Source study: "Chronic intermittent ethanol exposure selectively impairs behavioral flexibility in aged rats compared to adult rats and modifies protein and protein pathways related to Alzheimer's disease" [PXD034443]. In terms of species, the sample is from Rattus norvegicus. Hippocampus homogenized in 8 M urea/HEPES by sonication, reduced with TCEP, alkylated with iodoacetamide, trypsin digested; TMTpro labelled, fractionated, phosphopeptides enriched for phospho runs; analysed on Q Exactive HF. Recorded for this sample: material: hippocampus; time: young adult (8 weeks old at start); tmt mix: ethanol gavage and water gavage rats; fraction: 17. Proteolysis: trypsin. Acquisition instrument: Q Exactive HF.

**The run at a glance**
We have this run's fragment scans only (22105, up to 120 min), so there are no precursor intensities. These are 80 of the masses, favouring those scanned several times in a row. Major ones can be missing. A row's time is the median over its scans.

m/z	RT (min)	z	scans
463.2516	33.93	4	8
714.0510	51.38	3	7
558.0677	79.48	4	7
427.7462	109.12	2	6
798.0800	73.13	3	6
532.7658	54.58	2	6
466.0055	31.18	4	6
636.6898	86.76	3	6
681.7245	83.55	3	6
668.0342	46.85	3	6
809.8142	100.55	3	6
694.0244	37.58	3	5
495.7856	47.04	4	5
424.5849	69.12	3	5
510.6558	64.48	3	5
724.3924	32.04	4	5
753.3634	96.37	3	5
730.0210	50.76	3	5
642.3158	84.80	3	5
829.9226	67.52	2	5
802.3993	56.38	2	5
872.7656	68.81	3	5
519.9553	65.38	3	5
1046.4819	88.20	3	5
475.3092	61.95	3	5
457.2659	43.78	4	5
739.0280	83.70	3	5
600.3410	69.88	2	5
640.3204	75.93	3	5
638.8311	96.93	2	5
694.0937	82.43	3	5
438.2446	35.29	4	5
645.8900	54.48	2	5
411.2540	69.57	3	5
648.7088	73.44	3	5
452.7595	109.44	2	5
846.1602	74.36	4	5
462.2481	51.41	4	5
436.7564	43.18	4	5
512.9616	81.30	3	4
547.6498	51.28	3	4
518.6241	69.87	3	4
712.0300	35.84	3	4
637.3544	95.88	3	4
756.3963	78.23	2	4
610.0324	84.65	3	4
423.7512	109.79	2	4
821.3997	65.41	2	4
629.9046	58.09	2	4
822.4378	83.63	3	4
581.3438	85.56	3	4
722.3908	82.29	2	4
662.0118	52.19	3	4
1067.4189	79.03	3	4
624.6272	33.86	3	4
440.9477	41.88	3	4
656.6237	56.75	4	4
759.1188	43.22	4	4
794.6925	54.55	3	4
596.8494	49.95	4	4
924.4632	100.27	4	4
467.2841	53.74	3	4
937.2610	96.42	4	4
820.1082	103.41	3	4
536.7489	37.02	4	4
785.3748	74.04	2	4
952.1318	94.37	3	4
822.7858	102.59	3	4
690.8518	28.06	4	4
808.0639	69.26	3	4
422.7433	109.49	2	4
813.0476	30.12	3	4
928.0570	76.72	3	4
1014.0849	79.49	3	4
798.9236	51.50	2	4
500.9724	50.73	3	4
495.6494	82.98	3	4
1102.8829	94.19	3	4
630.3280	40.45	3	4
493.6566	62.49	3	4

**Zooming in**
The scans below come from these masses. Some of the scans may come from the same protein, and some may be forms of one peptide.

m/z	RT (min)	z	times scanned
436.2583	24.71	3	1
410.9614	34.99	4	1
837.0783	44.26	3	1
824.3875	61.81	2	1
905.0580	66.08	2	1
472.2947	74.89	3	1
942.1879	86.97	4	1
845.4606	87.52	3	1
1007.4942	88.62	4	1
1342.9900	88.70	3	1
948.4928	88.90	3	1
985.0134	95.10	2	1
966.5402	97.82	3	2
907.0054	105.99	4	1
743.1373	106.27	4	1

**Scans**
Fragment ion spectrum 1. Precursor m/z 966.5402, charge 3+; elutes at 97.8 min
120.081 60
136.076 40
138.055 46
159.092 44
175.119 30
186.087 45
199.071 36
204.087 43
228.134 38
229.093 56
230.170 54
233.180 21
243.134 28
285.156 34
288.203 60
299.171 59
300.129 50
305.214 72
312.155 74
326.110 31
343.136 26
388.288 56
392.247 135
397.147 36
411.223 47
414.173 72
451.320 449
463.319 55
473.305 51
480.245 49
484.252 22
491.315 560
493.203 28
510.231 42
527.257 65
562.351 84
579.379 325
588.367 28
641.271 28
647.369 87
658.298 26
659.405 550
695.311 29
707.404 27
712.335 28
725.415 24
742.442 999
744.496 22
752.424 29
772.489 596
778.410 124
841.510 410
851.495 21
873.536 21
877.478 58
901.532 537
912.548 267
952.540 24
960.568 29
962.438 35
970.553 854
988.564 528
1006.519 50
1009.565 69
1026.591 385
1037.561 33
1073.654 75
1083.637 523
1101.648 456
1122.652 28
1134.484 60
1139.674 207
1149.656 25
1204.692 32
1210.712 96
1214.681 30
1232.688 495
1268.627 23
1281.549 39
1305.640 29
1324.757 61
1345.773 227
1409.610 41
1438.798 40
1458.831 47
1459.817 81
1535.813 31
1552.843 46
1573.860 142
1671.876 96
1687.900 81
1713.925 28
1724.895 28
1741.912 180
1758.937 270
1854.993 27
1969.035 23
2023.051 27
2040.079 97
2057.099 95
Ion assignments:
* 451.32 = y1 +K(tmtpro)
* 579.38 = y2 +Q
* 742.44 = y3 +Y
* 841.51 = y4 +V
* 912.55 = y5 +A
* 1026.59 = y6 +N
* 1139.67 = y7 +L
* 1210.71 = y8 +A
* 1324.76 = y9 +N
* 1438.80 = y10 +N
* 1552.84 = y11 +N
* 392.25 = b1 +(tmtpro)-S
* 491.32 = b2 +V
* 588.37 = b3 +P
* 659.41 = b4 +A
* 772.49 = b5 +L
* 901.53 = b6 +E
* 988.56 = b7 +S
* 1101.65 = b8 +L
* 1232.69 = b9 +M
* 1345.77 = b10 +L
* 1459.82 = b11 +N
* 1573.86 = b12 +N
* 1687.90 = b13 +N
* 1758.94 = b14 +A
* 2057.10 = b17 +LNA
* 562.35 = y2-NH3
* 725.42 = y3-NH3
* 1009.57 = y6-NH3
* 1122.65 = y7-NH3
* 1535.81 = y11-NH3
* 473.31 = b2-H2O
* 970.55 = b7-H2O
* 1083.64 = b8-H2O
* 1214.68 = b9-H2O
* 1741.91 = b14-NH3
* 1854.99 = b15-NH3
* 1969.04 = b16-NH3
* 2040.08 = b17-NH3
* 463.32 = a2
* 744.50 = a5
* 873.54 = a6
* 960.57 = a7
* 1073.65 = a8
* 1204.69 = a9
* 186.09 = int. NA
* 228.13 = int. LN
* 229.09 = int. NN
* 243.13 = int. LE
* 285.16 = int. NAV
* 299.17 = int. NAL
* 300.13 = int. NNA
* 343.14 = int. NNN
* 411.22 = int. PALE
* 414.17 = int. NNNA
* 136.08 = Imm-Y
* 305.21 = tag ion
ID: (tmtpro)-SVPALESLMLNNNALNAVYQK(tmtpro) - 99%
Source protein: Leucine-rich repeat neuronal protein 1 (Lrrn1, Q32Q07)

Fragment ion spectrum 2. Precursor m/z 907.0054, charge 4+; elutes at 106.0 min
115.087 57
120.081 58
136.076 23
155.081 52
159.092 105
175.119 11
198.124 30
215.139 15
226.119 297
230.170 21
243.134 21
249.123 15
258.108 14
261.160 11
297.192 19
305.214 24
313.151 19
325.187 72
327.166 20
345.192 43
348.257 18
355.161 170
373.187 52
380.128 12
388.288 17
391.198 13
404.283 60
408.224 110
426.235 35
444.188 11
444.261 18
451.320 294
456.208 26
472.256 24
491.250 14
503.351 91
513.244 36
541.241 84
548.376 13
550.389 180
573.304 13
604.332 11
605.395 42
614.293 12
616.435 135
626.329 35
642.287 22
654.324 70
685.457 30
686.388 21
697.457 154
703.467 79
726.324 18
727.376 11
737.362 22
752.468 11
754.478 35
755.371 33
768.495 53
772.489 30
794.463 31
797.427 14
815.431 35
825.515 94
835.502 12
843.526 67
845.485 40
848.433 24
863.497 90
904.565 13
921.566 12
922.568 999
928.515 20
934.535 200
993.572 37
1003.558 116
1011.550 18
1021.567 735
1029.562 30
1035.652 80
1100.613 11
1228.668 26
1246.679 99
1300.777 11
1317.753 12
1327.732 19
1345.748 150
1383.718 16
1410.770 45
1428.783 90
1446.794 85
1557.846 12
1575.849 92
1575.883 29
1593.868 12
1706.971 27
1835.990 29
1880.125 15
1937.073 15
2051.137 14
Ion assignments:
* 451.32 = y1 +K(tmtpro)
* 550.39 = y2 +V
* 697.46 = y3 +F
* 768.50 = y4 +A
* 825.52 = y5 +G
* 922.57 = y6 +P
* 1035.65 = y7 +L
* 1575.88 = y11
* 404.28 = b1 +(tmtpro)-V
* 503.35 = b2 +V
* 616.44 = b3 +L
* 703.47 = b4 +S
* 863.50 = b5 +C(cam)
* 934.54 = b6 +A
* 1021.57 = b7 +S
* 1246.68 = b9 +PQ
* 1345.75 = b10 +V
* 1446.79 = b11 +T
* 1593.87 = b12 +F
* 1835.99 = b14 +LE
* 685.46 = b4-H2O
* 845.49 = b5-H2O
* 1003.56 = b7-H2O
* 1100.61 = b8-H2O
* 1228.67 = b9-H2O
* 1327.73 = b10-H2O
* 1428.78 = b11-H2O
* 1575.85 = b12-H2O
* 835.50 = a5
* 993.57 = a7
* 1317.75 = a10
* 155.08 = int. PG
* 198.12 = int. PQ-CO
* 215.14 = int. LT
* 226.12 = int. PQ
* 243.13 = int. LE
* 249.12 = int. TF
* 258.11 = int. QE
* 261.16 = int. FL
* 313.15 = int. SPQ
* 325.19 = int. PQV
* 327.17 = int. TPQ
* 355.16 = int. PQE
* 373.19 = int. PGAF
* 426.24 = int. PQVT
* 444.19 = int. QEW
* 456.21 = int. TPQE
* 472.26 = int. PGAFV
* 491.25 = int. TFLE
* 541.24 = int. PQEW
* 573.30 = int. PQVTF
* 654.32 = int. PQEWL
* 686.39 = int. PQVTFL
* 120.08 = Imm-F
* 159.09 = Imm-W
* 305.21 = tag ion
ID: (tmtpro)-VVLSC(cam)ASPQVTFLELTPQEWLPGAFVK(tmtpro) - 99%
Source protein: Pyridine nucleotide-disulfide oxidoreductase domain-containing protein 2 (Pyroxd2, Q68FT3)

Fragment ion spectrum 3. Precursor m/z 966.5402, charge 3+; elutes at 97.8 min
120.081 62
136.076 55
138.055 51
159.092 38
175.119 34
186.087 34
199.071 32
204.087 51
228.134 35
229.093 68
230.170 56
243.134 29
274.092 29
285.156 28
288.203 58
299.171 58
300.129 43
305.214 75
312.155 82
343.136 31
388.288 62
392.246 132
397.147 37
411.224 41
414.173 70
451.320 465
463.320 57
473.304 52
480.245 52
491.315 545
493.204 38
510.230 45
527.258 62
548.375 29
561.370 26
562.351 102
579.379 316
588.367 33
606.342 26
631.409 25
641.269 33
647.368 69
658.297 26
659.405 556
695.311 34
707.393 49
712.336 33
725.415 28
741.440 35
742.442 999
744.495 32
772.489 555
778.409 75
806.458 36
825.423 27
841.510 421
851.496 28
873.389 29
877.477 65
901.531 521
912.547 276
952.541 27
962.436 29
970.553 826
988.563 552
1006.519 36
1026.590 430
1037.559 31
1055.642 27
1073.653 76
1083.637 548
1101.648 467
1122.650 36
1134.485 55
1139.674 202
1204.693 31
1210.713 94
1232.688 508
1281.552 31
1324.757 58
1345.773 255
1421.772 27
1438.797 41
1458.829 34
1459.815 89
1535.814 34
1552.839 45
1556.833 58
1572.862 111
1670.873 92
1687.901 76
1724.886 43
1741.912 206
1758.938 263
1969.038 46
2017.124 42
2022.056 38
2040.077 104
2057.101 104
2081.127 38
Same precursor as scan 1 and at about the same time. The peaks in common include scan 1's y4, y5, y6, y7, y8, y9, y10 and y11.
Ion assignments:
* 451.32 = y1 +K(tmtpro)
* 579.38 = y2 +Q
* 742.44 = y3 +Y
* 841.51 = y4 +V
* 912.55 = y5 +A
* 1026.59 = y6 +N
* 1139.67 = y7 +L
* 1210.71 = y8 +A
* 1324.76 = y9 +N
* 1438.80 = y10 +N
* 1552.84 = y11 +N
* 392.25 = b1 +(tmtpro)-S
* 491.32 = b2 +V
* 588.37 = b3 +P
* 659.41 = b4 +A
* 772.49 = b5 +L
* 901.53 = b6 +E
* 988.56 = b7 +S
* 1101.65 = b8 +L
* 1232.69 = b9 +M
* 1345.77 = b10 +L
* 1459.82 = b11 +N
* 1687.90 = b13 +NN
* 1758.94 = b14 +A
* 2057.10 = b17 +LNA
* 561.37 = y2-H2O
* 562.35 = y2-NH3
* 725.42 = y3-NH3
* 1122.65 = y7-NH3
* 1421.77 = y10-NH3
* 1535.81 = y11-NH3
* 473.30 = b2-H2O
* 970.55 = b7-H2O
* 1083.64 = b8-H2O
* 1556.83 = b12-NH3
* 1670.87 = b13-NH3
* 1741.91 = b14-NH3
* 1969.04 = b16-NH3
* 2040.08 = b17-NH3
* 463.32 = a2
* 631.41 = a4
* 744.50 = a5
* 1073.65 = a8
* 1204.69 = a9
* 186.09 = int. NA
* 228.13 = int. LN
* 229.09 = int. NN
* 243.13 = int. LE
* 285.16 = int. NAV
* 299.17 = int. NAL
* 300.13 = int. NNA
* 343.14 = int. NNN
* 411.22 = int. PALE
* 414.17 = int. NNNA
* 136.08 = Imm-Y
* 305.21 = tag ion
ID: (tmtpro)-SVPALESLMLNNNALNAVYQK(tmtpro) - 99%
Source protein: Leucine-rich repeat neuronal protein 1 (Lrrn1, Q32Q07)

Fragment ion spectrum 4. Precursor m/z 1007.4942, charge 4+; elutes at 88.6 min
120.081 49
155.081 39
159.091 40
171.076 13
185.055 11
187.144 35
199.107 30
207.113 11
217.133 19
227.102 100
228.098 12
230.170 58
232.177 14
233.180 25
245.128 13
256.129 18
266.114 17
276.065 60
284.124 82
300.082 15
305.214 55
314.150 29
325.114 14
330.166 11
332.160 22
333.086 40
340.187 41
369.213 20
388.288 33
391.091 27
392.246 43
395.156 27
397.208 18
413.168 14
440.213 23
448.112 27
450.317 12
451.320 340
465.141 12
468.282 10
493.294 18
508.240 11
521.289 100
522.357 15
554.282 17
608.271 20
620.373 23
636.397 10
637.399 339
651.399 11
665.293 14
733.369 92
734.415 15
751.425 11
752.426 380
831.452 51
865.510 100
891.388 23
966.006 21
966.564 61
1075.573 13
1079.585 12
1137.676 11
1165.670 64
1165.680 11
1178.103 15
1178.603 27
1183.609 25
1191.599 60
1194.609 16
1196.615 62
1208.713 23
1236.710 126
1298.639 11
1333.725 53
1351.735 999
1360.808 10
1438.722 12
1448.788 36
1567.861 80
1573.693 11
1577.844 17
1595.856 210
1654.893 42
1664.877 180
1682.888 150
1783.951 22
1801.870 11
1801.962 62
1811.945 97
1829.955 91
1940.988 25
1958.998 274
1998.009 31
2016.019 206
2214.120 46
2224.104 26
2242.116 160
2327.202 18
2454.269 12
Ion assignments:
* 451.32 = y1 +K(tmtpro)
* 637.40 = y2 +W
* 752.43 = y3 +D
* 865.51 = y4 +I
* 966.56 = y5 +T
* 1183.61 = y7 +GC(cam)
* 1298.64 = y8 +D
* 1573.69 = y10 +DC(cam)
* 392.25 = b1 +(tmtpro)-S
* 521.29 = b2 +E
* 733.37 = b4 +PD
* 1165.67 = b5 +K(tmtpro)
* 1236.71 = b6 +A
* 1351.74 = b7 +D
* 1448.79 = b8 +P
* 1595.86 = b9 +F
* 1682.89 = b10 +S
* 1829.96 = b11 +F
* 1959.00 = b12 +E
* 2016.02 = b13 +G
* 2242.12 = b15 +PE
* 1178.10 = b16++ +I
* 2454.27 = b17 +V
* 620.37 = y2-NH3
* 734.42 = y3-H2O
* 1333.73 = b7-H2O
* 1577.84 = b9-H2O
* 1664.88 = b10-H2O
* 1811.95 = b11-H2O
* 1940.99 = b12-H2O
* 1998.01 = b13-H2O
* 2224.10 = b15-H2O
* 493.29 = a2
* 1137.68 = a5
* 1208.71 = a6
* 1567.86 = a9
* 1654.89 = a10
* 1801.96 = a11
* 2214.12 = a15
* 155.08 = int. GP
* 199.11 = int. EP-CO
* 217.13 = int. PF-CO
* 227.10 = int. EP
* 245.13 = int. PF
* 276.07 = int. DC(cam)
* 284.12 = int. ADP
* 314.15 = int. PFS-H2O
* 330.17 = int. TID
* 332.16 = int. PFS
* 333.09 = int. C(cam)DG
* 340.19 = int. PEI
* 391.09 = int. DC(cam)D
* 397.21 = int. GPEI
* 413.17 = int. EGPE
* 448.11 = int. DC(cam)DG
* 554.28 = int. PEIVD
* 608.27 = int. PFSFE
* 665.29 = int. PFSFEG
* 831.45 = int. PDK(tmtpro)AD
* 120.08 = Imm-F
* 159.09 = Imm-W
* 305.21 = tag ion
* 1178.60 = b16++ isotope
ID: (tmtpro)-SEPDK(tmtpro)ADPFSFEGPEIVDC(cam)DGC(cam)TIDWK(tmtpro) - 99%
Source protein: Nucleosome assembly protein 1-like 4 (Nap1l4, Q5U2Z3)

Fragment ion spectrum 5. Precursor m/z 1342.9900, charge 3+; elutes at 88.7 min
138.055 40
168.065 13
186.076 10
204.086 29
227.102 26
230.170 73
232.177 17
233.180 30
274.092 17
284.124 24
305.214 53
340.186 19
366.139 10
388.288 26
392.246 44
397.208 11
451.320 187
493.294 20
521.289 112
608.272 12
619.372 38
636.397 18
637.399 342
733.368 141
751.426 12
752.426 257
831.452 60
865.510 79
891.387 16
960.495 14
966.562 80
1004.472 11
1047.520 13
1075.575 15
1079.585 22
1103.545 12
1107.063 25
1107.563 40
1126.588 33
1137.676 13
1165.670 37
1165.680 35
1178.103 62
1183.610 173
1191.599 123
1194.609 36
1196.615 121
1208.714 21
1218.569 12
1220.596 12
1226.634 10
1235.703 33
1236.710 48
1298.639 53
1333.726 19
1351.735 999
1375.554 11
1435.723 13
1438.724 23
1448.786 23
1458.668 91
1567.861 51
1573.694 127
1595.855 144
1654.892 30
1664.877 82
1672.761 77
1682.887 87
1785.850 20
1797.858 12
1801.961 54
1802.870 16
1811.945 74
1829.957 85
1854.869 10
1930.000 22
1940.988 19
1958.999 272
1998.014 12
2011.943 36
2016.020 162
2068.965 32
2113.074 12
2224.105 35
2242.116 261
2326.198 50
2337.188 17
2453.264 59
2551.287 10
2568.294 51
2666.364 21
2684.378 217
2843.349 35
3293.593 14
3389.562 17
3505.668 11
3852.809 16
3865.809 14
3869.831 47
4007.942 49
Same neutral mass as scan 4, in a different charge state and at about the same time. Shared peaks include that scan's y1, y2, y3, y4, y5, y7, y8 and y10.
Ion assignments:
* 451.32 = y1 +K(tmtpro)
* 637.40 = y2 +W
* 752.43 = y3 +D
* 865.51 = y4 +I
* 966.56 = y5 +T
* 1126.59 = y6 +C(cam)
* 1183.61 = y7 +G
* 1298.64 = y8 +D
* 1458.67 = y9 +C(cam)
* 1573.69 = y10 +D
* 1672.76 = y11 +V
* 1785.85 = y12 +I
* 2011.94 = y14 +PE
* 2068.97 = y15 +G
* 392.25 = b1 +(tmtpro)-S
* 521.29 = b2 +E
* 733.37 = b4 +PD
* 1165.67 = b5 +K(tmtpro)
* 1236.71 = b6 +A
* 1351.74 = b7 +D
* 1448.79 = b8 +P
* 1595.86 = b9 +F
* 1682.89 = b10 +S
* 1829.96 = b11 +F
* 1959.00 = b12 +E
* 2016.02 = b13 +G
* 2113.07 = b14 +P
* 2242.12 = b15 +E
* 1178.10 = b16++ +I
* 1333.73 = b7-H2O
* 1664.88 = b10-H2O
* 1811.95 = b11-H2O
* 1940.99 = b12-H2O
* 1998.01 = b13-H2O
* 2224.11 = b15-H2O
* 2337.19 = b16-H2O
* 2551.29 = b18-H2O
* 493.29 = a2
* 1137.68 = a5
* 1208.71 = a6
* 1567.86 = a9
* 1654.89 = a10
* 1801.96 = a11
* 227.10 = int. EP
* 284.12 = int. ADP
* 340.19 = int. PEI
* 397.21 = int. GPEI
* 608.27 = int. PFSFE
* 619.37 = int. DK(tmtpro)A
* 831.45 = int. PDK(tmtpro)AD
* 305.21 = tag ion
ID: (tmtpro)-SEPDK(tmtpro)ADPFSFEGPEIVDC(cam)DGC(cam)TIDWK(tmtpro) - 99%
Source protein: Nucleosome assembly protein 1-like 4 (Nap1l4, Q5U2Z3)

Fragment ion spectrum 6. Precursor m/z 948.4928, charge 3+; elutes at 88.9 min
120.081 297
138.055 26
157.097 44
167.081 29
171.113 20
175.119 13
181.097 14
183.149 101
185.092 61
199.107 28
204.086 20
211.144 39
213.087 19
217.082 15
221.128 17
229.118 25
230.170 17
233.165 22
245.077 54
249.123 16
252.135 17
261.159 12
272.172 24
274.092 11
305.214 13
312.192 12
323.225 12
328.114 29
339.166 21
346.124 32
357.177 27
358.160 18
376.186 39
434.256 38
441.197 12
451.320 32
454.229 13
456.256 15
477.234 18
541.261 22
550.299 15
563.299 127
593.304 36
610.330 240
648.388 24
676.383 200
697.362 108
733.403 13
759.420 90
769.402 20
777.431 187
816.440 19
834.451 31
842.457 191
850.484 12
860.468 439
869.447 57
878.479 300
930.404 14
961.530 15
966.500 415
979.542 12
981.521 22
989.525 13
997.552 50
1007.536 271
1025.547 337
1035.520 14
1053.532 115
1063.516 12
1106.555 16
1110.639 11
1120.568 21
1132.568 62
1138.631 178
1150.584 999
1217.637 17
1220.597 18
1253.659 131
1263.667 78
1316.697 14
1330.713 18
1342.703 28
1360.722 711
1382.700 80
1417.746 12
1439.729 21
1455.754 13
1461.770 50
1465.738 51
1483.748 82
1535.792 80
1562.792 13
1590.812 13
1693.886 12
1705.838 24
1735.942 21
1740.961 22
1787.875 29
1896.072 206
Ion assignments:
* 175.12 = y1 +R
* 272.17 = y2 +P
* 456.26 = y4 +PS
* 610.33 = y6 +PG
* 697.36 = y7 +S
* 869.45 = y9 +TA
* 966.50 = y10 +P
* 1053.53 = y11 +S
* 1150.58 = y12 +P
* 1263.67 = y13 +L
* 1360.72 = y14 +P
* 1461.77 = y15 +T
* 1590.81 = y16 +E
* 1705.84 = y17 +D
* 434.26 = b1 +(tmtpro)-E
* 563.30 = b2 +E
* 676.38 = b3 +I
* 777.43 = b4 +T
* 878.48 = b5 +T
* 1025.55 = b6 +F
* 1138.63 = b7 +I
* 1253.66 = b8 +D
* 1382.70 = b9 +E
* 1483.75 = b10 +T
* 1693.89 = b12 +PL
* 593.30 = y6-NH3
* 376.19 = y8-NH3++
* 1035.52 = y11-H2O
* 1132.57 = y12-H2O
* 1342.70 = y14-H2O
* 759.42 = b4-H2O
* 860.47 = b5-H2O
* 1007.54 = b6-H2O
* 1465.74 = b10-H2O
* 1562.79 = b11-H2O
* 648.39 = a3
* 850.48 = a5
* 997.55 = a6
* 1110.64 = a7
* 1455.75 = a10
* 157.10 = int. PS-CO
* 167.08 = int. PS-H2O
* 171.11 = int. TP-CO
* 181.10 = int. TP-H2O
* 183.15 = int. PL-CO
* 185.09 = int. PS
* 199.11 = int. TP
* 211.14 = int. PL
* 217.08 = int. DE-CO
* 221.13 = int. TF-CO
* 229.12 = int. ID
* 233.17 = int. FI-CO
* 245.08 = int. DE
* 249.12 = int. TF
* 252.14 = int. PGP
* 261.16 = int. FI
* 312.19 = int. TPL
* 328.11 = int. DET-H2O
* 339.17 = int. SPGP
* 346.12 = int. DET
* 357.18 = int. SPTA
* 358.16 = int. IDE
* 454.23 = int. PSPTA
* 477.23 = int. TFID
* 541.26 = int. PSPTAS
* 120.08 = Imm-F
* 305.21 = tag ion
ID: (tmtpro)-EEITTFIDETPLPSPTASPGPSPR - 99%
Source protein: G protein-coupled receptor 162 (Gpr162, D4AAS1)

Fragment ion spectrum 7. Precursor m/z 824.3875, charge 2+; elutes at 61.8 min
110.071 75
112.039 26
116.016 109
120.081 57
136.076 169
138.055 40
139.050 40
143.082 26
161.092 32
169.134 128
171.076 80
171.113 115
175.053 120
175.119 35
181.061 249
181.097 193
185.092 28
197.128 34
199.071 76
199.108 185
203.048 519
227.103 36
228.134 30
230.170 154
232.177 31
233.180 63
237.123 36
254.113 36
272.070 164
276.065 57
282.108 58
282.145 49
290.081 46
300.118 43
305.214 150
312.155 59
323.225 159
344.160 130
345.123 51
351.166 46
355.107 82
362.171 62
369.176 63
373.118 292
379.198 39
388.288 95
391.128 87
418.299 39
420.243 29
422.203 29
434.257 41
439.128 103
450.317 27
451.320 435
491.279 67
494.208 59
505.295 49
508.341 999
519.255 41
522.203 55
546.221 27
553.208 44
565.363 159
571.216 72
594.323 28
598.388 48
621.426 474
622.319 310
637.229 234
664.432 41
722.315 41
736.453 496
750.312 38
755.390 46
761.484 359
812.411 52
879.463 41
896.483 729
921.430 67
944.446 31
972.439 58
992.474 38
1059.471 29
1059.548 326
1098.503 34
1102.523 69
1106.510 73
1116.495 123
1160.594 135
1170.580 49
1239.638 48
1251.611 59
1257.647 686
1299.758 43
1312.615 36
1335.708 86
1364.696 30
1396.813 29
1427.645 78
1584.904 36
Ion assignments:
* 451.32 = y1 +K(tmtpro)
* 508.34 = y2 +G
* 621.43 = y3 +L
* 736.45 = y4 +D
* 896.48 = y5 +C(cam)
* 1059.55 = y6 +Y
* 1160.59 = y7 +T
* 1257.65 = y8 +P
* 203.05 = b1 +(ac)-C(cam)
* 290.08 = b2 +S
* 391.13 = b3 +T
* 879.46 = y5-NH3
* 1239.64 = y8-H2O
* 272.07 = b2-H2O
* 373.12 = b3-H2O
* 571.22 = b5-H2O
* 175.05 = a1
* 171.11 = int. LG
* 181.10 = int. TP-H2O
* 199.11 = int. TP
* 276.07 = int. C(cam)D
* 344.16 = int. PTY-H2O
* 362.17 = int. PTY
* 439.13 = int. YC(cam)D
* 522.20 = int. PTYC(cam)
* 637.23 = int. PTYC(cam)D
* 750.31 = int. PTYC(cam)DL
* 136.08 = Imm-Y
* 305.21 = tag ion
ID: (ac)-C(cam)STPTYC(cam)DLGK(tmtpro) - 99%
Source protein: Non-selective voltage-gated ion channel VDAC3 (Vdac3, Q9R1Z0)

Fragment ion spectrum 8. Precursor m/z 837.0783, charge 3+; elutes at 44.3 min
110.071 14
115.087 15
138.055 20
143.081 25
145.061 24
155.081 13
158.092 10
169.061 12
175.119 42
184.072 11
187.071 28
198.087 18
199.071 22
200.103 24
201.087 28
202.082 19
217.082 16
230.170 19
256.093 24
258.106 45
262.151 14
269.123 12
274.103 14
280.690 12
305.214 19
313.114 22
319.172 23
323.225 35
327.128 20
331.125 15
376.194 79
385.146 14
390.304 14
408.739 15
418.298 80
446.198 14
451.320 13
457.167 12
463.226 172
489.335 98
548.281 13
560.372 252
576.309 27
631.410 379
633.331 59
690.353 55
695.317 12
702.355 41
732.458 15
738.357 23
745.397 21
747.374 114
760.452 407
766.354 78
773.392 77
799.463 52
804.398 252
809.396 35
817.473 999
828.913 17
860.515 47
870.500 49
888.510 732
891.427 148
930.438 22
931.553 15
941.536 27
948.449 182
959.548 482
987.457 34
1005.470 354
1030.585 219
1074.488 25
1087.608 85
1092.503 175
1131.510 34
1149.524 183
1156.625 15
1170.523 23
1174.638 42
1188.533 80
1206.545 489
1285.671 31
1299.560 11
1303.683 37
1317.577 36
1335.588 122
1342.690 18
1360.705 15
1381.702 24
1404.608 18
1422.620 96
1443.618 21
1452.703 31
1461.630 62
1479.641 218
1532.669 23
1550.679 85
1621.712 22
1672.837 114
Ion assignments:
* 175.12 = y1 +R
* 262.15 = y2 +S
* 319.17 = y3 +G
* 376.19 = y4 +G
* 463.23 = y5 +S
* 576.31 = y6 +I
* 633.33 = y7 +G
* 690.35 = y8 +G
* 747.37 = y9 +G
* 804.40 = y10 +G
* 891.43 = y11 +S
* 948.45 = y12 +G
* 1005.47 = y13 +G
* 1092.50 = y14 +S
* 1149.52 = y15 +G
* 1206.55 = y16 +G
* 1335.59 = y17 +E
* 1422.62 = y18 +S
* 1479.64 = y19 +G
* 1550.68 = y20 +A
* 1621.71 = y21 +A
* 418.30 = b1 +(tmtpro)-L
* 489.34 = b2 +A
* 560.37 = b3 +A
* 631.41 = b4 +A
* 760.45 = b5 +E
* 817.47 = b6 +G
* 888.51 = b7 +A
* 959.55 = b8 +A
* 1030.59 = b9 +A
* 1087.61 = b10 +G
* 1174.64 = b11 +S
* 1303.68 = b12 +E
* 1360.71 = b13 +G
* 158.09 = y1-NH3
* 446.20 = y5-NH3
* 930.44 = y12-H2O
* 987.46 = y13-H2O
* 1074.49 = y14-H2O
* 1131.51 = y15-H2O
* 1188.53 = y16-H2O
* 1317.58 = y17-H2O
* 1404.61 = y18-H2O
* 1461.63 = y19-H2O
* 1532.67 = y20-H2O
* 799.46 = b6-H2O
* 870.50 = b7-H2O
* 941.54 = b8-H2O
* 1156.63 = b11-H2O
* 1285.67 = b12-H2O
* 1342.69 = b13-H2O
* 390.30 = a1
* 732.46 = a5
* 860.52 = a7
* 931.55 = a8
* 115.09 = int. AA-CO
* 143.08 = int. AA
* 145.06 = int. GS
* 169.06 = int. EG-H2O
* 184.07 = int. GGS-H2O
* 187.07 = int. EG
* 199.07 = int. SE-H2O
* 200.10 = int. GAA
* 201.09 = int. AE
* 202.08 = int. GGS
* 217.08 = int. SE
* 256.09 = int. GSE-H2O
* 258.11 = int. AEG
* 274.10 = int. GSE
* 331.13 = int. GSEG
* 305.21 = tag ion
ID: (tmtpro)-LAAAEGAAAGSEGGSGGSGGGGISGGSR - 99%
Source protein: Proline rich 36 (Prr36, D3ZUH5)

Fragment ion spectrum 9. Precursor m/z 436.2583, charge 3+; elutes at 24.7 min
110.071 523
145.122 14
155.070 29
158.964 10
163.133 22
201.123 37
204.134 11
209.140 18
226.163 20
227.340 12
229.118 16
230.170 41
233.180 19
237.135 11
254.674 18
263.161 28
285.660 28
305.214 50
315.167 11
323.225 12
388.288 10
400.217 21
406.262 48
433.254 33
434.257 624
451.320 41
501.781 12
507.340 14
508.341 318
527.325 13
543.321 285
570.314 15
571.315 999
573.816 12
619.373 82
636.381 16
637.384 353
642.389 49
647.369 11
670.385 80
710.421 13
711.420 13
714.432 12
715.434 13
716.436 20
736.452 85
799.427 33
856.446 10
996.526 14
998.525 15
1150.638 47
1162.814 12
Ion assignments:
* 451.32 = y1 +K(tmtpro)
* 226.16 = y1++
* 508.34 = y2 +G
* 254.67 = y2++
* 434.26 = b1 +(tmtpro)-E
* 799.43 = b5
* 856.45 = b6 +G
* 570.31 = b3-H2O
* 406.26 = a1
* 305.21 = tag ion
ID: (tmtpro)-EPGNPGK(tmtpro) - 70%
Source protein: Forkhead box protein D3 (Foxd3, Q63245) (or a close relative), if the peptide is right

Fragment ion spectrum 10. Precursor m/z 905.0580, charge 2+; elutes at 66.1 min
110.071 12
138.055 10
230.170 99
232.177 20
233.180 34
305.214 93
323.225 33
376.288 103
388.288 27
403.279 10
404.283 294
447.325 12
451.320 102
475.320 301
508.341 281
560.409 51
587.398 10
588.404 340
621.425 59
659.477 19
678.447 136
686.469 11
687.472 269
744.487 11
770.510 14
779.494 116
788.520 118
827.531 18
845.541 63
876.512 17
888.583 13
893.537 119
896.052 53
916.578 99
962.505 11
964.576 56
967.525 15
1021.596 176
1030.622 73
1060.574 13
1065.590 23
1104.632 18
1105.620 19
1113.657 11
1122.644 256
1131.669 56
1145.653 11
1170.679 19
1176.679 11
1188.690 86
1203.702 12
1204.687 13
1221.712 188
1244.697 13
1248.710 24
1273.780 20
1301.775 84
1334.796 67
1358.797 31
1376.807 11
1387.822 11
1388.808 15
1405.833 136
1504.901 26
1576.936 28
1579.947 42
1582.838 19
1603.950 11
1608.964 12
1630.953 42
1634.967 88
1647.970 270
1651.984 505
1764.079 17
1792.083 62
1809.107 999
Ion assignments:
* 451.32 = y1 +K(tmtpro)
* 508.34 = y2 +G
* 621.43 = y3 +I
* 678.45 = y4 +G
* 779.49 = y5 +T
* 893.54 = y6 +N
* 964.58 = y7 +A
* 1021.60 = y8 +G
* 1122.64 = y9 +T
* 1221.71 = y10 +V
* 1334.80 = y11 +I
* 1405.83 = y12 +A
* 404.28 = b1 +(tmtpro)-V
* 475.32 = b2 +A
* 588.40 = b3 +I
* 687.47 = b4 +V
* 788.52 = b5 +T
* 845.54 = b6 +G
* 916.58 = b7 +A
* 1030.62 = b8 +N
* 1131.67 = b9 +T
* 1188.69 = b10 +G
* 1301.78 = b11 +I
* 1358.80 = b12 +G
* 876.51 = y6-NH3
* 1104.63 = y9-H2O
* 1105.62 = y9-NH3
* 1203.70 = y10-H2O
* 1204.69 = y10-NH3
* 1387.82 = y12-H2O
* 1388.81 = y12-NH3
* 770.51 = b5-H2O
* 827.53 = b6-H2O
* 1113.66 = b9-H2O
* 1170.68 = b10-H2O
* 376.29 = a1
* 447.33 = a2
* 560.41 = a3
* 659.48 = a4
* 888.58 = a7
* 1273.78 = a11
* 896.05 = parent-H2O++
* 1809.11 = parent
* 305.21 = tag ion
ID: (tmtpro)-VAIVTGANTGIGK(tmtpro) - 99%
Source protein: NADP-retinol dehydrogenase (Rdh11, Q6TUD3)

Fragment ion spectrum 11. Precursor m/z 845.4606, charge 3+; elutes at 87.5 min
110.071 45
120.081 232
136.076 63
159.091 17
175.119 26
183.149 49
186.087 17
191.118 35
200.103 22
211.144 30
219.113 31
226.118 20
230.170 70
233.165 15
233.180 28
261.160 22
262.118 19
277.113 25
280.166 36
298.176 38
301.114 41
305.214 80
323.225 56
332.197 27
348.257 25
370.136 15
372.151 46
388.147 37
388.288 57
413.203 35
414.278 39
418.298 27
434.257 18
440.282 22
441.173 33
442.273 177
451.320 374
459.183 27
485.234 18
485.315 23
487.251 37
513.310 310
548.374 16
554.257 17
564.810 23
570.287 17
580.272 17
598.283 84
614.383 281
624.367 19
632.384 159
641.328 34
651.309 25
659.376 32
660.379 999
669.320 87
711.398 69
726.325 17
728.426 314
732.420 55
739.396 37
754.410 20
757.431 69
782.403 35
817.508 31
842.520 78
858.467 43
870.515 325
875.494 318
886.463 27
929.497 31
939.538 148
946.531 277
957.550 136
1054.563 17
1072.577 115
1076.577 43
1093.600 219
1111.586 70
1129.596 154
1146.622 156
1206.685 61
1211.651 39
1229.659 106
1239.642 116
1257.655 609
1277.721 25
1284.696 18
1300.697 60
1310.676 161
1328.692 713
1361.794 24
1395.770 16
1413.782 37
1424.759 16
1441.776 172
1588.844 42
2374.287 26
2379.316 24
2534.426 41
Ion assignments:
* 451.32 = y1 +K(tmtpro)
* 614.38 = y2 +Y
* 728.43 = y3 +N
* 875.49 = y4 +F
* 946.53 = y5 +A
* 1093.60 = y6 +F
* 1206.69 = y7 +L
* 1277.72 = y8 +A
* 442.27 = b1 +(tmtpro)-H
* 513.31 = b2 +A
* 660.38 = b3 +F
* 757.43 = b4 +P
* 870.52 = b5 +L
* 957.55 = b6 +S
* 1072.58 = b7 +N(deam)
* 1129.60 = b8 +G
* 1257.66 = b9 +Q
* 1328.69 = b10 +A
* 1441.78 = b11 +L
* 1588.84 = b12 +F
* 711.40 = y3-NH3
* 858.47 = y4-NH3
* 929.50 = y5-NH3
* 1076.58 = y6-NH3
* 939.54 = b6-H2O
* 1054.56 = b7-H2O
* 1111.59 = b8-H2O
* 1239.64 = b9-H2O
* 1310.68 = b10-H2O
* 1424.76 = b11-NH3
* 414.28 = a1
* 485.32 = a2
* 632.38 = a3
* 842.52 = a5
* 1229.66 = a9
* 1300.70 = a10
* 1413.78 = a11
* 183.15 = int. PL-CO
* 186.09 = int. GQ
* 191.12 = int. AF-CO
* 200.10 = int. QA
* 211.14 = int. PL
* 219.11 = int. AF
* 233.17 = int. LF-CO
* 261.16 = int. LF
* 262.12 = int. FN
* 280.17 = int. PLS-H2O
* 298.18 = int. PLS
* 301.11 = int. N(deam)GQ
* 332.20 = int. ALF
* 372.15 = int. N(deam)GQA
* 388.15 = int. SN(deam)GQ
* 413.20 = int. PLSN(deam)
* 598.28 = int. PLSN(deam)GQ
* 110.07 = Imm-H
* 120.08 = Imm-F
* 136.08 = Imm-Y
* 305.21 = tag ion
ID: (tmtpro)-HAFPLSN(deam)GQALFAFNYK(tmtpro) - 99%
Source protein: phosphatidylinositol-3,5-bisphosphate 3-phosphatase (Mtmr1, A0A8I5Y1D5)

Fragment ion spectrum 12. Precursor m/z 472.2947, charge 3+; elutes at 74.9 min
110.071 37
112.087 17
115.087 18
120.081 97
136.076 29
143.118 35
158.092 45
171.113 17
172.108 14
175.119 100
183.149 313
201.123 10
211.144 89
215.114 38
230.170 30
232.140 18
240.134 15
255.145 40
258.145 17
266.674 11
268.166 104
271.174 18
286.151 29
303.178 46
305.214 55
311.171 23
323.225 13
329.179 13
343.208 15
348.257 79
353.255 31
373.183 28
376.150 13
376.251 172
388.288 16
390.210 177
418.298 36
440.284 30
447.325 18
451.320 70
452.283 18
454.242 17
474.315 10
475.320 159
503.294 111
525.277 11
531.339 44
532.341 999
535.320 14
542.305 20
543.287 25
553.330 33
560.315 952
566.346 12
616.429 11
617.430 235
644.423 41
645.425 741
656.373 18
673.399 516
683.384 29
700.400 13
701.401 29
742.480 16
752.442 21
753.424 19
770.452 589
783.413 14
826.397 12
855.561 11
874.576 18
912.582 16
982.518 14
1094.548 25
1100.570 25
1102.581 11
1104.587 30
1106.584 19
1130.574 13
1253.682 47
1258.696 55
Ion assignments:
* 175.12 = y1 +R
* 232.14 = y2 +G
* 303.18 = y3 +A
* 390.21 = y4 +S
* 503.29 = y5 +L
* 560.32 = y6 +G
* 673.40 = y7 +L
* 770.45 = y8 +P
* 376.25 = b1 +(tmtpro)-A
* 475.32 = b2 +V
* 532.34 = b3 +G
* 645.43 = b4 +L
* 742.48 = b5 +P
* 855.56 = b6 +L
* 912.58 = b7 +G
* 158.09 = y1-NH3
* 215.11 = y2-NH3
* 286.15 = y3-NH3
* 373.18 = y4-NH3
* 542.31 = y6-H2O
* 543.29 = y6-NH3
* 656.37 = y7-NH3
* 752.44 = y8-H2O
* 753.42 = y8-NH3
* 348.26 = a1
* 447.33 = a2
* 617.43 = a4
* 143.12 = int. GL-CO
* 171.11 = int. GL
* 183.15 = int. LP-CO
* 201.12 = int. LS
* 211.14 = int. LP
* 240.13 = int. GLS-H2O
* 258.15 = int. GLS
* 268.17 = int. GLP
* 112.09 = Imm-R-NH3
* 305.21 = tag ion
ID: (tmtpro)-AVGLPLGLSAGR - 99%
Source protein: G protein-coupled receptor 162 (Gpr162, D4AAS1)

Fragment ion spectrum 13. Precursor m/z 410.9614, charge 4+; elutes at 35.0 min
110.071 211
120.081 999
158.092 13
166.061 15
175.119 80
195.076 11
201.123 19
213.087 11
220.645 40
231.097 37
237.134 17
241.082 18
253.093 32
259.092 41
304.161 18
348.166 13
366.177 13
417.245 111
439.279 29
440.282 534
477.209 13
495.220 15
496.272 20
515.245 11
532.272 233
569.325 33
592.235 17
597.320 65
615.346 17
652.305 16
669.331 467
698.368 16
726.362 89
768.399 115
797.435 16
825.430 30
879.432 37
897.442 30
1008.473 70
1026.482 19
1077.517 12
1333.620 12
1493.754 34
Ion assignments:
* 175.12 = y1 +R
* 304.16 = y2 +E
* 417.25 = y3 +L
* 532.27 = y4 +D
* 669.33 = y5 +H
* 768.40 = y6 +V
* 897.44 = y7 +E
* 1026.48 = y8 +E
* 615.35 = b2 +(tmtpro)-FY
* 158.09 = y1-NH3
* 515.25 = y4-NH3
* 652.31 = y5-NH3
* 879.43 = y7-H2O
* 1008.47 = y8-H2O
* 231.10 = int. EE-CO
* 237.13 = int. VH
* 241.08 = int. EE-H2O
* 253.09 = int. HD
* 259.09 = int. EE
* 348.17 = int. EVH-H2O
* 366.18 = int. EVH
* 495.22 = int. EEVH
* 110.07 = Imm-H
* 120.08 = Imm-F
ID: (tmtpro)-FYEEVHDLER - 99%
Source protein: Nucleosome assembly protein 1-like 4 (Nap1l4, Q5U2Z3) (or a close relative)

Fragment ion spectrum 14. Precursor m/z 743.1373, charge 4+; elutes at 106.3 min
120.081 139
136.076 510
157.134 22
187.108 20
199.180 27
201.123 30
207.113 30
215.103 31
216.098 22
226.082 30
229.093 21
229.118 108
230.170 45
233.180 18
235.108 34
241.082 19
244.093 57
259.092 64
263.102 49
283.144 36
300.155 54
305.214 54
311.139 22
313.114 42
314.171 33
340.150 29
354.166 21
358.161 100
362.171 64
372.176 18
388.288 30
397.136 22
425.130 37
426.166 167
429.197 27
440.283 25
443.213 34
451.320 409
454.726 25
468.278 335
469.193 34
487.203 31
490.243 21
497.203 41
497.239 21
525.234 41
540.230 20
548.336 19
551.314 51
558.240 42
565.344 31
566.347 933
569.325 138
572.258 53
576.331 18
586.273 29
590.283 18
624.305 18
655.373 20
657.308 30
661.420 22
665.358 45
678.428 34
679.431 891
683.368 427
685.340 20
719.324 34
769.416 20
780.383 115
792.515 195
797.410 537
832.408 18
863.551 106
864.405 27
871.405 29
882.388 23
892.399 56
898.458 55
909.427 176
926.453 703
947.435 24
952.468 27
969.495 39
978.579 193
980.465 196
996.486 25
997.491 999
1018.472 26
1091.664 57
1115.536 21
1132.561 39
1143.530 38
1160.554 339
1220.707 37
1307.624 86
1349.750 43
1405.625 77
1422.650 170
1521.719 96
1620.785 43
Ion assignments:
* 451.32 = y1 +K(tmtpro)
* 566.35 = y2 +D
* 679.43 = y3 +I
* 792.52 = y4 +I
* 863.55 = y5 +A
* 978.58 = y6 +D
* 1091.66 = y7 +I
* 1220.71 = y8 +E
* 1349.75 = y9 +E
* 468.28 = b1 +(tmtpro)-Y
* 569.33 = b2 +T
* 683.37 = b3 +N
* 797.41 = b4 +N
* 926.45 = b5 +E
* 997.49 = b6 +A
* 1160.55 = b7 +Y
* 1307.62 = b8 +F
* 1422.65 = b9 +D
* 1521.72 = b10 +V
* 1620.79 = b11 +V
* 548.34 = y2-H2O
* 661.42 = y3-H2O
* 551.31 = b2-H2O
* 665.36 = b3-H2O
* 780.38 = b4-NH3
* 909.43 = b5-NH3
* 980.47 = b6-NH3
* 1143.53 = b7-NH3
* 1405.63 = b9-NH3
* 440.28 = a1
* 655.37 = a3
* 769.42 = a4
* 898.46 = a5
* 969.50 = a6
* 1132.56 = a7
* 187.11 = int. DV-CO
* 201.12 = int. VE-CO
* 207.11 = int. AY-CO
* 215.10 = int. DV
* 216.10 = int. TN
* 226.08 = int. NE-H2O
* 229.09 = int. NN
* 229.12 = int. VE
* 235.11 = int. AY
* 241.08 = int. EE-H2O
* 244.09 = int. NE
* 259.09 = int. EE
* 263.10 = int. FD
* 283.14 = int. YF-CO
* 300.16 = int. IDA
* 311.14 = int. YF
* 314.17 = int. DVV
* 340.15 = int. VEE-H2O
* 354.17 = int. EEI-H2O
* 358.16 = int. VEE
* 362.17 = int. FDV
* 372.18 = int. EEI
* 426.17 = int. YFD
* 429.20 = int. EIDA
* 443.21 = int. DVVE
* 487.20 = int. EEID
* 497.20 = int. AYFD
* 525.23 = int. YFDV
* 120.08 = Imm-F
* 136.08 = Imm-Y
* 305.21 = tag ion
ID: (tmtpro)-YTNNEAYFDVVEEIDAIIDK(tmtpro) - 99%
Source protein: AP-3 complex subunit mu-1 (Ap3m1, P53676) (or a close relative)

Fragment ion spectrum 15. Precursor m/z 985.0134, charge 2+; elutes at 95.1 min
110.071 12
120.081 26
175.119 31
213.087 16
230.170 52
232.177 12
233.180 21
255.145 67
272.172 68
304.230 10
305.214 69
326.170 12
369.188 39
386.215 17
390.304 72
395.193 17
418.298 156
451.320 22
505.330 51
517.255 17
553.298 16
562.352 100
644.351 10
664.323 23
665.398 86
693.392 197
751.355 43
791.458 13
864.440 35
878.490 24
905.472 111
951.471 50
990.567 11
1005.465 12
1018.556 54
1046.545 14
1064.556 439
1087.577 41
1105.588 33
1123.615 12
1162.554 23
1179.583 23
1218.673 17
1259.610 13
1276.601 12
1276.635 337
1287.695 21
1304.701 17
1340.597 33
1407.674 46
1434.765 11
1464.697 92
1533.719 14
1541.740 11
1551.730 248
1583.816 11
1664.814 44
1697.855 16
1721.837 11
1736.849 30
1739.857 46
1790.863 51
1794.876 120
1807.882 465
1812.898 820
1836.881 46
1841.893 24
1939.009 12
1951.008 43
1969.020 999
Ion assignments:
* 175.12 = y1 +R
* 272.17 = y2 +P
* 386.22 = y3 +N
* 517.26 = y4 +M
* 664.32 = y5 +F
* 751.36 = y6 +S
* 864.44 = y7 +L
* 951.47 = y8 +S
* 1064.56 = y9 +L
* 1179.58 = y10 +D
* 1276.64 = y11 +P
* 1407.67 = y12 +M
* 1464.70 = y13 +G
* 1551.73 = y14 +S
* 418.30 = b1 +(tmtpro)-L
* 505.33 = b2 +S
* 562.35 = b3 +G
* 693.39 = b4 +M
* 905.47 = b6 +PD
* 1018.56 = b7 +L
* 1105.59 = b8 +S
* 1218.67 = b9 +L
* 1583.82 = b12 +SFM
* 1697.86 = b13 +N
* 255.15 = y2-NH3
* 369.19 = y3-NH3
* 1046.55 = y9-H2O
* 1162.55 = y10-NH3
* 1259.61 = y11-NH3
* 1533.72 = y14-H2O
* 1087.58 = b8-H2O
* 1287.70 = b10-H2O
* 1434.77 = b11-H2O
* 390.30 = a1
* 665.40 = a4
* 990.57 = a7
* 1969.02 = parent
* 213.09 = int. PD
* 326.17 = int. PDL
* 120.08 = Imm-F
* 305.21 = tag ion
ID: (tmtpro)-LSGMPDLSLSFMNPR - 99%
Source protein: AP-3 complex subunit mu-1 (Ap3m1, P53676)

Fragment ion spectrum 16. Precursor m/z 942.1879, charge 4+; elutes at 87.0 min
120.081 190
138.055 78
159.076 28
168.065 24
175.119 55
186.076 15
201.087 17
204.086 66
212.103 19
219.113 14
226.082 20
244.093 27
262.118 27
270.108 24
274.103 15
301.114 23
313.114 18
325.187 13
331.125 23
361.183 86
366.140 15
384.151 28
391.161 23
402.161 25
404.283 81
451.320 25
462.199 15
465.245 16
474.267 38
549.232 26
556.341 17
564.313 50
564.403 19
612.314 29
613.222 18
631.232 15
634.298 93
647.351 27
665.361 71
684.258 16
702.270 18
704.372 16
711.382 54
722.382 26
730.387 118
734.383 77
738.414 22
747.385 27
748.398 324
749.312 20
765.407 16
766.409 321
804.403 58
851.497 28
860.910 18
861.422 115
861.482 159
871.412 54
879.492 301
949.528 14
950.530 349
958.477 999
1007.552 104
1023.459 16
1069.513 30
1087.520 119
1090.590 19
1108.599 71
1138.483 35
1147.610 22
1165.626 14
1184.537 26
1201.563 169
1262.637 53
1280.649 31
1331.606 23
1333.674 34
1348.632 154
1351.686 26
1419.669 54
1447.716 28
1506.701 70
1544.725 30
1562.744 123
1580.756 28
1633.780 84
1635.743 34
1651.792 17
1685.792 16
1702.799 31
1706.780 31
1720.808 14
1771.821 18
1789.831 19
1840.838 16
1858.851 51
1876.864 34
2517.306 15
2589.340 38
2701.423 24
Ion assignments:
* 175.12 = y1 +R
* 361.18 = y3 +GE
* 474.27 = y4 +I
* 634.30 = y5 +C(cam)
* 747.39 = y6 +L
* 804.40 = y7 +G
* 861.42 = y8 +G
* 958.48 = y9 +P
* 1087.52 = y10 +E
* 1201.56 = y11 +N
* 1348.63 = y12 +F
* 1419.67 = y13 +A
* 1506.70 = y14 +S
* 1635.74 = y15 +E
* 1706.78 = y16 +A
* 404.28 = b1 +(tmtpro)-V
* 564.31 = b2 +C(cam)
* 665.36 = b3 +T
* 766.41 = b4 +T
* 879.49 = b5 +L
* 950.53 = b6 +A
* 1007.55 = b7 +G
* 1108.60 = b8 +T
* 1165.63 = b9 +G
* 1280.65 = b10 +D
* 1351.69 = b11 +A
* 1580.76 = b13 +ND
* 1651.79 = b14 +A
* 1069.51 = y10-H2O
* 1184.54 = y11-NH3
* 1331.61 = y12-NH3
* 647.35 = b3-H2O
* 748.40 = b4-H2O
* 861.48 = b5-H2O
* 1090.59 = b8-H2O
* 1147.61 = b9-H2O
* 1262.64 = b10-H2O
* 1333.67 = b11-H2O
* 1447.72 = b12-H2O
* 1562.74 = b13-H2O
* 1633.78 = b14-H2O
* 1720.81 = b15-H2O
* 738.41 = a4
* 851.50 = a5
* 159.08 = int. GT
* 201.09 = int. AE
* 212.10 = int. PGG
* 219.11 = int. FA
* 226.08 = int. NE-H2O
* 244.09 = int. NE
* 262.12 = int. FN
* 274.10 = int. TGD
* 301.11 = int. DAN
* 325.19 = int. PGGL
* 331.13 = int. GTGD
* 391.16 = int. FNE
* 462.20 = int. AFNE
* 120.08 = Imm-F
ID: (tmtpro)-VC(cam)TTLAGTGDANDASSSFAESAFNEPGGLC(cam)IGER - 99%
Source protein: NHL repeat containing 2 (Nhlrc2, A0ABK0M4I3)

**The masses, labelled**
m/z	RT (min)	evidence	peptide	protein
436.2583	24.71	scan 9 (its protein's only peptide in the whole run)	(tmtpro)-EPGNPGK(tmtpro) (uncertain)	Foxd3 (or a close relative), if the peptide is right (rests on one peptide)
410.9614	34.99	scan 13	(tmtpro)-FYEEVHDLER	Nap1l4 (or a close relative)
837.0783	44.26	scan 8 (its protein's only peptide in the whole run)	(tmtpro)-LAAAEGAAAGSEGGSGGSGGGGISGGSR	Prr36 (rests on one peptide)
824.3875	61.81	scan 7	(ac)-C(cam)STPTYC(cam)DLGK(tmtpro)	Vdac3
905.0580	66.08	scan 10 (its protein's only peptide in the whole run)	(tmtpro)-VAIVTGANTGIGK(tmtpro)	Rdh11 (rests on one peptide)
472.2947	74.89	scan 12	(tmtpro)-AVGLPLGLSAGR	Gpr162
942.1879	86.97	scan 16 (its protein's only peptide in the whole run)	(tmtpro)-VC(cam)TTLAGTGDANDASSSFAESAFNEPGGLC(cam)IGER	Nhlrc2 (rests on one peptide)
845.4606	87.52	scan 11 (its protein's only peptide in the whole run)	(tmtpro)-HAFPLSN(deam)GQALFAFNYK(tmtpro)	Mtmr1 (rests on one peptide)
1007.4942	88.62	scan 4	(tmtpro)-SEPDK(tmtpro)ADPFSFEGPEIVDC(cam)DGC(cam)TIDWK(tmtpro)	Nap1l4
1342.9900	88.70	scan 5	(tmtpro)-SEPDK(tmtpro)ADPFSFEGPEIVDC(cam)DGC(cam)TIDWK(tmtpro)	Nap1l4
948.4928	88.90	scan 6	(tmtpro)-EEITTFIDETPLPSPTASPGPSPR	Gpr162
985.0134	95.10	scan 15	(tmtpro)-LSGMPDLSLSFMNPR	Ap3m1
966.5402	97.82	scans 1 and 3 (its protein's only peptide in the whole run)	(tmtpro)-SVPALESLMLNNNALNAVYQK(tmtpro)	Lrrn1 (rests on one peptide)
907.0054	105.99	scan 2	(tmtpro)-VVLSC(cam)ASPQVTFLELTPQEWLPGAFVK(tmtpro)	Pyroxd2
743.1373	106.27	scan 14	(tmtpro)-YTNNEAYFDVVEEIDAIIDK(tmtpro)	Ap3m1 (or a close relative)

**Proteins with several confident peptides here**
- Scans 4, 5 and 13: 2 peptides of Nucleosome assembly protein 1-like 4 (Nap1l4, Q5U2Z3). These scans cover residues 84-93 and 229-255 of its 386 residues. 1 of the peptides could also come from a close relative.
- Scans 6 and 12: 2 peptides of G protein-coupled receptor 162 (Gpr162, D4AAS1). These scans cover residues 515-538 and 559-570 of its 600 residues.
- Scans 14 and 15: 2 peptides of AP-3 complex subunit mu-1 (Ap3m1, P53676). These scans cover residues 174-193 and 212-226 of its 418 residues. 1 of the peptides could also come from a close relative.